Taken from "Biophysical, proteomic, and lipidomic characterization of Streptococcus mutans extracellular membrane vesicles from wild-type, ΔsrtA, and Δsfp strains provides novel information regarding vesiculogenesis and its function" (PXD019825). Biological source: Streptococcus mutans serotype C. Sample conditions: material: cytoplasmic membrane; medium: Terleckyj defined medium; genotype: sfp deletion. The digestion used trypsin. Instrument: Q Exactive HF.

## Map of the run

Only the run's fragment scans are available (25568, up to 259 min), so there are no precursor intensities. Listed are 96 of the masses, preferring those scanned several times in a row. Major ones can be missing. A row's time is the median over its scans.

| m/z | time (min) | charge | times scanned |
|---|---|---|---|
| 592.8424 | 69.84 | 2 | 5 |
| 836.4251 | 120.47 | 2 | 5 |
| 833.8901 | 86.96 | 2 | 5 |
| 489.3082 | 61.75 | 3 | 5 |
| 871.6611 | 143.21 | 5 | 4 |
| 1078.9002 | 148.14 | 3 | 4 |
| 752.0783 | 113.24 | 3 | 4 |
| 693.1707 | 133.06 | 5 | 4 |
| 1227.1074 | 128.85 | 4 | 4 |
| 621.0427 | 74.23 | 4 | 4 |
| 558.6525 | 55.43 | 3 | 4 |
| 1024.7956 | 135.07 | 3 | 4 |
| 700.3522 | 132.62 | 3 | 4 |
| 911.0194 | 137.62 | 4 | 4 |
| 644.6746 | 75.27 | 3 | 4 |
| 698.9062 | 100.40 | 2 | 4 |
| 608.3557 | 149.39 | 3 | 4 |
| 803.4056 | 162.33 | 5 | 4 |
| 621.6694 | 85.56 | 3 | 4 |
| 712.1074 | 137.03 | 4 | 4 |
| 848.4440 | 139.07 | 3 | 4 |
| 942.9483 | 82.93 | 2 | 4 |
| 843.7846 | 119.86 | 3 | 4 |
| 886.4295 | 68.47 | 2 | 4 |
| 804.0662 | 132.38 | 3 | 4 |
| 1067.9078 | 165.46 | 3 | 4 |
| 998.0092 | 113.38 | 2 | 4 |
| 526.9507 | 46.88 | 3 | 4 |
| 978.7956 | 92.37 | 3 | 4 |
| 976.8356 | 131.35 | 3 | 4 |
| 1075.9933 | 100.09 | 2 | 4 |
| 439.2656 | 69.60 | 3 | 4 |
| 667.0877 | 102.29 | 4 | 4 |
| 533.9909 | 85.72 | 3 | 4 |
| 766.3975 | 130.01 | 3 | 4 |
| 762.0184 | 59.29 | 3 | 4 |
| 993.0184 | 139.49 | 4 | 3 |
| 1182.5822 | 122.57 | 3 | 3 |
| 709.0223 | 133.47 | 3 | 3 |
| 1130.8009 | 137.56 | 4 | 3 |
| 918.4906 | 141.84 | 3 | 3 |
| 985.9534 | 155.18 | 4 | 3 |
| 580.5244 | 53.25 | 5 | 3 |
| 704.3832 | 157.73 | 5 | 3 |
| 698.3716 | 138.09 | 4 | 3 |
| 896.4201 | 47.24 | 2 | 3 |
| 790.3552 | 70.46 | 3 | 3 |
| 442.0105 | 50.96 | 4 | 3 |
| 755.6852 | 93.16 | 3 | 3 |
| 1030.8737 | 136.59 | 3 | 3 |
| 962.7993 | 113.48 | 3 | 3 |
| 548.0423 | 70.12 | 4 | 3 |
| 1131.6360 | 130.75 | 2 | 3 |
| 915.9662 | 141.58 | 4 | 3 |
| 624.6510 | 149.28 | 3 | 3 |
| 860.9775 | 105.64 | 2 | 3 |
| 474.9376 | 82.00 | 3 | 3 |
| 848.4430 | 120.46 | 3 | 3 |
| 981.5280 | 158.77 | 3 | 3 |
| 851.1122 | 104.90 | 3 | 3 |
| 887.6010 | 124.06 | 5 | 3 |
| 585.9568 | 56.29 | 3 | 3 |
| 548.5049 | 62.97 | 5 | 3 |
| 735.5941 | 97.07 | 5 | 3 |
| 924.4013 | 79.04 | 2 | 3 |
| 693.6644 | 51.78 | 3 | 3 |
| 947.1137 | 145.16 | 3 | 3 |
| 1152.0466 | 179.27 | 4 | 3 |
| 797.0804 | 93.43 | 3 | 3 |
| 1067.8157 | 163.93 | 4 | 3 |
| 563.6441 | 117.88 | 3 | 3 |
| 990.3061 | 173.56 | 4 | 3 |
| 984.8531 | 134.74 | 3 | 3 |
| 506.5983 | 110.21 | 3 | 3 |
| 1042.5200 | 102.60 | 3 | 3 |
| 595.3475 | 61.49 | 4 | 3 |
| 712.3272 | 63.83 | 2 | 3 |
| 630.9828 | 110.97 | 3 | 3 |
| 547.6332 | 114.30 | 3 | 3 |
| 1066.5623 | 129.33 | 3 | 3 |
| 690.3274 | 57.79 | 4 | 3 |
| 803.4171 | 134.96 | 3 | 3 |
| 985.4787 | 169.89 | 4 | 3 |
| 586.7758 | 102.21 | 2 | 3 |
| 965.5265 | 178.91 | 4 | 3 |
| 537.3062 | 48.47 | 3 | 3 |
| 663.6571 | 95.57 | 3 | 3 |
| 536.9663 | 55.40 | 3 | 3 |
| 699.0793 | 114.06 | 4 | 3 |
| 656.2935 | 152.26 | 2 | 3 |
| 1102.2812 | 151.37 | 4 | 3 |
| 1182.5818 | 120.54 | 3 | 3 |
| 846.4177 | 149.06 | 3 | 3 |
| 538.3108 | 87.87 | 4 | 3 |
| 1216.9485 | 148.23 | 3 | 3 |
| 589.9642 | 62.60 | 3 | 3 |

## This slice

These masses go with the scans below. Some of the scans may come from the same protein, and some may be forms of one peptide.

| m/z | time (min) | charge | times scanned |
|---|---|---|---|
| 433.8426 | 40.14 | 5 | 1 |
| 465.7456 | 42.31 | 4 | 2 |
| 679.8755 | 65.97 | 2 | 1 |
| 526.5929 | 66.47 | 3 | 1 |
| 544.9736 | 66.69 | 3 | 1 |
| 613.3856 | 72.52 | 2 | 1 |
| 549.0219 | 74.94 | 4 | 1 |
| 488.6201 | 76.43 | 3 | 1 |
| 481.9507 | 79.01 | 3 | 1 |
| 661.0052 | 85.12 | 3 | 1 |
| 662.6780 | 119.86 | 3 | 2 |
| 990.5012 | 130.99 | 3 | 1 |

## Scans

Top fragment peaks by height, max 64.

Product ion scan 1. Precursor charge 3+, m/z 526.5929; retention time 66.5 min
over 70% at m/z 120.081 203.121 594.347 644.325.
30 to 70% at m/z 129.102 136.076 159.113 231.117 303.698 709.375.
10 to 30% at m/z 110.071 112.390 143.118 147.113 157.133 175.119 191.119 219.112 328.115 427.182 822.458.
Matched peaks: no ion series assigned
Potential peptides: not identified

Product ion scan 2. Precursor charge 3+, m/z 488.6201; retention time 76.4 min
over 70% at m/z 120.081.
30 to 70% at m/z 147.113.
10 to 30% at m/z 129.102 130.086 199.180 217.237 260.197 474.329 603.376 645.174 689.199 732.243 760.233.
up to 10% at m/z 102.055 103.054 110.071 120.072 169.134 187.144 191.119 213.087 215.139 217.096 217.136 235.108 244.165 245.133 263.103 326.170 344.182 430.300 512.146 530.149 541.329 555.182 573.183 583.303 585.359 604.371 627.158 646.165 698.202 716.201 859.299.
Matched peaks: imm. E 102.055; y1-H2O 129.102; y1-NH3 130.086; y1 147.113; y3++ 187.144; a2 215.139; y2 260.197
Potential peptides:
1. LEAQKTYKELLK [30%]
From: DUF4071 domain-containing protein (SMU_606, Q8DV93), if the peptide is right

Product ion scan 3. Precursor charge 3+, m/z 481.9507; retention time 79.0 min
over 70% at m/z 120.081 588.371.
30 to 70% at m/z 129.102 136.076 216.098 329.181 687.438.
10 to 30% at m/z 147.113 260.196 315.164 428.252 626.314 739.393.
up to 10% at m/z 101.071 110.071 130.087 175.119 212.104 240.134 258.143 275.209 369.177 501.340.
Matched peaks: imm. Q 101.071; y1-H2O 129.102; y1-NH3 130.087; y1 147.113; SQ internal 216.098; b2-H2O 240.134; b2 258.143; y2 260.196; VSQ internal 315.164; SQL internal 329.181; b3-H2O 369.177; LVSQ internal 428.252; y4 501.340; y5 588.371; b6-H2O 626.314; y6 687.438; b7-H2O 739.393
Potential peptides:
1. EKEVSALVSQLLK [99%]
From: 3-hydroxy-3-methylglutaryl coenzyme A reductase (IGS65_003485, A0AAX1K533)

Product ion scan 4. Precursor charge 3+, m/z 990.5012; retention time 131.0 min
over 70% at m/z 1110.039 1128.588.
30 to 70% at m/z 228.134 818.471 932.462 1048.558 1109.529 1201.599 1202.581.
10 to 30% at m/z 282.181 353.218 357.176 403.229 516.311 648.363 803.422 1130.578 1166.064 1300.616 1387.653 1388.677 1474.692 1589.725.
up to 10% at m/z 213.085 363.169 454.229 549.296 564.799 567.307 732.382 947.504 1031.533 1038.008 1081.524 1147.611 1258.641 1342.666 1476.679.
Matched peaks: no ion series assigned
Potential peptides: no peptide assigned
Seems to contain ions of: NIEAEFSQFVTLNSSGDPVEASEILDR (3+, m/z 989.80): b2 228.134; b3 357.176; y3 403.229; y4 516.311; y7 803.422; y8 932.462; y9 1031.533; y10 1128.588

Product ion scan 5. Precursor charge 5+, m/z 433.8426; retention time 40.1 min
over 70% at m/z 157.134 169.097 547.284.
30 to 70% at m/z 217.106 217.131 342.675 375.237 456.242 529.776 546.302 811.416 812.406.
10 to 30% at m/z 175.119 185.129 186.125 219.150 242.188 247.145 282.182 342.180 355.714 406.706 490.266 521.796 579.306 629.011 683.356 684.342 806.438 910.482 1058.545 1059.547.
Matched peaks: a2 157.134; y1 175.119; b2 185.129; b3 282.182; y6++ 342.180; y3 375.237; y5 546.302; y6 683.356; y8 811.416; y9 910.482
Potential peptides:
1. IAPALKDGKNVFVGAHGNSIR at M+1 [90%]
From: 2,3-bisphosphoglycerate-dependent phosphoglycerate mutase (gpmA, P59161)

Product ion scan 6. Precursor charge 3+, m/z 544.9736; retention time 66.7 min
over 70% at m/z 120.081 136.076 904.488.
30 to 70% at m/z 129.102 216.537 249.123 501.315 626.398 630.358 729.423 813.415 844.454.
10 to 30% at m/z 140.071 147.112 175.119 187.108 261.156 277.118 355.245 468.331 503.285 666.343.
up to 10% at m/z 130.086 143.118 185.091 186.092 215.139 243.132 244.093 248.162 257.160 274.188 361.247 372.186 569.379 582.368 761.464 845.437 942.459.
Matched peaks: b2-NH3++ 120.081; imm. Y 136.076; y1 175.119; LT internal 215.139; EN internal 244.093; y2-NH3 257.160; y2 274.188; b3 355.245; b4 468.331; y4 501.315; b5 569.379; b6 626.398; y5 630.358; y6 729.423; y7 844.454; b8 904.488
Potential peptides:
1. RVVLTGYDVENIVR [99%]
From: Ribonuclease J (rnj, A0AAX1K353)

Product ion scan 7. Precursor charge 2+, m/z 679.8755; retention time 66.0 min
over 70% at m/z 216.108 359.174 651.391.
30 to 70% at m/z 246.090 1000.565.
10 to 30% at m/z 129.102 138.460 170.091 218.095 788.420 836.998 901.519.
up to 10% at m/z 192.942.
Matched peaks: y1-H2O 129.102; a2 218.095; b2 246.090; b3 359.174; y8 788.420; y9 901.519; y10 1000.565
Potential peptides:
1. NMLVLSNGNLVGK [90%]
From: Cell shape-determining protein MreC (mreC, A0AAX1K1D3)

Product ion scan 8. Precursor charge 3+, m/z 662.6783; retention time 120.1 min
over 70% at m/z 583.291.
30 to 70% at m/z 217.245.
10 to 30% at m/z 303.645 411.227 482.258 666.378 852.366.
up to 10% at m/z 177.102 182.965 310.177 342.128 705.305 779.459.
Matched peaks: y2 310.177; PDE internal 342.128; y3 411.227; y4 482.258; y6 666.378; b6 705.305; y7 779.459; b7 852.366
Potential peptides:
1. SPDEIYFVQQLALATYK [90%]
From: DUF4071 domain-containing protein (SMU_606, Q8DV93)

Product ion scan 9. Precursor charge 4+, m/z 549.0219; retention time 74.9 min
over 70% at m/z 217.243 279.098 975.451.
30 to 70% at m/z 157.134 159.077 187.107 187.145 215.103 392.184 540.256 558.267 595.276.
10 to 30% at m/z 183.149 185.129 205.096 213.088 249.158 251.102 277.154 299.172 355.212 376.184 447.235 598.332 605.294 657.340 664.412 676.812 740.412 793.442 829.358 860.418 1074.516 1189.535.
Matched peaks: LGQ internal 299.172; y3 355.212; LYD internal 392.184; b5-H2O 540.256; b5 558.267; y10++ 595.276; y5 598.332; b6 657.340; y11++ 676.812; y7 860.418; y8 975.451; y9 1074.516; y10 1189.535
Potential peptides:
1. QMLGQVALYDVDDFDKAHK [99%]
From: 3-hydroxy-3-methylglutaryl coenzyme A reductase (IGS65_003485, A0AAX1K533)

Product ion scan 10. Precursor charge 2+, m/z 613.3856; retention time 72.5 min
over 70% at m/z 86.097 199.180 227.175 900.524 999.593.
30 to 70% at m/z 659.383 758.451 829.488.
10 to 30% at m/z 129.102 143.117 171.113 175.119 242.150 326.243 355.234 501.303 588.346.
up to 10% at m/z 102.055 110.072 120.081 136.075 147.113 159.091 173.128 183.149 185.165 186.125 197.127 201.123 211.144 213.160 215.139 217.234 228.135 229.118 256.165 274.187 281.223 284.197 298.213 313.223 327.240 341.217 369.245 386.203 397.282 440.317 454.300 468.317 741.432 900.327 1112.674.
Matched peaks: imm. L/I 86.097; VA-CO internal 143.117; VA internal 171.113; y1 175.119; IV-CO internal 185.165; a2 199.180; IV internal 213.160; b2 227.175; NL internal 228.135; VAA internal 242.150; y2 274.187; IVA internal 284.197; b3 326.243; VAAV internal 341.217; IVAA internal 355.234; ASNL internal 386.203; b4 397.282; b5 468.317; y5 588.346; y6 659.383; y7 758.451; y8 829.488; y9 900.524; y10 999.593; y11 1112.674
Potential peptides:
1. IIVAAVASNLVR [99%]
From: Ribonuclease J (rnj, A0AAX1K353)

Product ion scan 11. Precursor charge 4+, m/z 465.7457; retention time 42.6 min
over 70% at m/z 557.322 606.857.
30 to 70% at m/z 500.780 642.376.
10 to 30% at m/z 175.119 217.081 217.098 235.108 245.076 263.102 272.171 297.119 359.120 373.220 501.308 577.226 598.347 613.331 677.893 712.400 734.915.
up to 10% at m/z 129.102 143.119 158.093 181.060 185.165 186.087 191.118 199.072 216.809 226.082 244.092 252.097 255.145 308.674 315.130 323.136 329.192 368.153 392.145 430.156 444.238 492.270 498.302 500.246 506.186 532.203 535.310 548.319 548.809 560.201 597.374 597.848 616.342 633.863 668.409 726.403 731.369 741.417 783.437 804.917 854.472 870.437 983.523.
Matched peaks: y1-NH3 158.093; y1 175.119; NA internal 186.087; DE-CO internal 217.081; EN-H2O internal 226.082; a2 235.108; EN internal 244.092; DE internal 245.076; y2-NH3 255.145; b2 263.102; y2 272.171; ENA-H2O internal 297.119; y5++ 308.674; ENA internal 315.130; DEN internal 359.120; y3 373.220; b3 392.145; DENA internal 430.156; y7++ 444.238; y8-NH3++ 492.270; IIRD internal 498.302; IRDD internal 500.246; y8++ 500.780; b4 506.186; y9-H2O++ 548.319; y9-NH3++ 548.809; y9++ 557.322; b5-NH3 560.201; b5 577.226; y10-H2O++ 597.848; y10-NH3++ 598.347; y10++ 606.857; y5 616.342; y11-NH3++ 633.863; y11++ 642.376; y12++ 677.893; y13-NH3++ 726.403; y6 731.369; y13++ 734.915; y7-NH3 870.437; y8-NH3 983.523
Potential peptides:
1. FDENAAVIIRDDKTPR [99%]
From: Large ribosomal subunit protein uL14 (rplN, Q8DS23)

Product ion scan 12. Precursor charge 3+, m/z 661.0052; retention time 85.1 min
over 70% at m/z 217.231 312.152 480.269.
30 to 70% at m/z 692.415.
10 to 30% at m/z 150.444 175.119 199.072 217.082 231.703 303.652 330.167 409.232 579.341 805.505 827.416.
Matched peaks: y1 175.119; b2-H2O 199.072; b2 217.082; b3-H2O 312.152; b3 330.167; y3 409.232; y4 480.269; y5 579.341; y6 692.415; y7 805.505
Potential peptides:
1. DTLLPEDDNYILVAPHR [99%]
From: 1-acyl-sn-glycerol-3-phosphate acyltransferase (IGS65_004875, A0AAX1K0J7)

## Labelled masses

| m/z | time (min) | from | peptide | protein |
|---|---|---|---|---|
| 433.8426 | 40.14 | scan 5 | IAPALKDGKNVFVGAHGNSIR at M+1 | gpmA |
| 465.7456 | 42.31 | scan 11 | FDENAAVIIRDDKTPR | rplN |
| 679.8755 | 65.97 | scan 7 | NMLVLSNGNLVGK | mreC |
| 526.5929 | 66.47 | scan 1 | not assigned | - |
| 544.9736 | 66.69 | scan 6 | RVVLTGYDVENIVR | rnj |
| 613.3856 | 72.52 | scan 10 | IIVAAVASNLVR | rnj |
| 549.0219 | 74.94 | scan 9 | QMLGQVALYDVDDFDKAHK | 3-hydroxy-3-methylglutaryl coenzyme A reductase (A0AAX1K533) |
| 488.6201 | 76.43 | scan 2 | LEAQKTYKELLK (only a guess) | DUF4071 domain-containing protein (Q8DV93), if the peptide is right |
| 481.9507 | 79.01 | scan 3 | EKEVSALVSQLLK | 3-hydroxy-3-methylglutaryl coenzyme A reductase (A0AAX1K533) |
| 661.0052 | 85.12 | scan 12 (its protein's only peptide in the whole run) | DTLLPEDDNYILVAPHR | 1-acyl-sn-glycerol-3-phosphate acyltransferase (A0AAX1K0J7) (rests on one peptide) |
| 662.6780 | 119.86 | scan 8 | SPDEIYFVQQLALATYK | DUF4071 domain-containing protein (Q8DV93) |
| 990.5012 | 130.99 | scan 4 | not assigned | - |

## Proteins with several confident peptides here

- Scans 3 and 9: 2 peptides of 3-hydroxy-3-methylglutaryl coenzyme A reductase (IGS65_003485, A0AAX1K533). These scans cover residues 116-134 and 398-410 of its 427 residues.
- Scans 6 and 10: 2 peptides of Ribonuclease J (rnj, A0AAX1K353). These scans cover residues 223-234 and 248-261 of its 554 residues.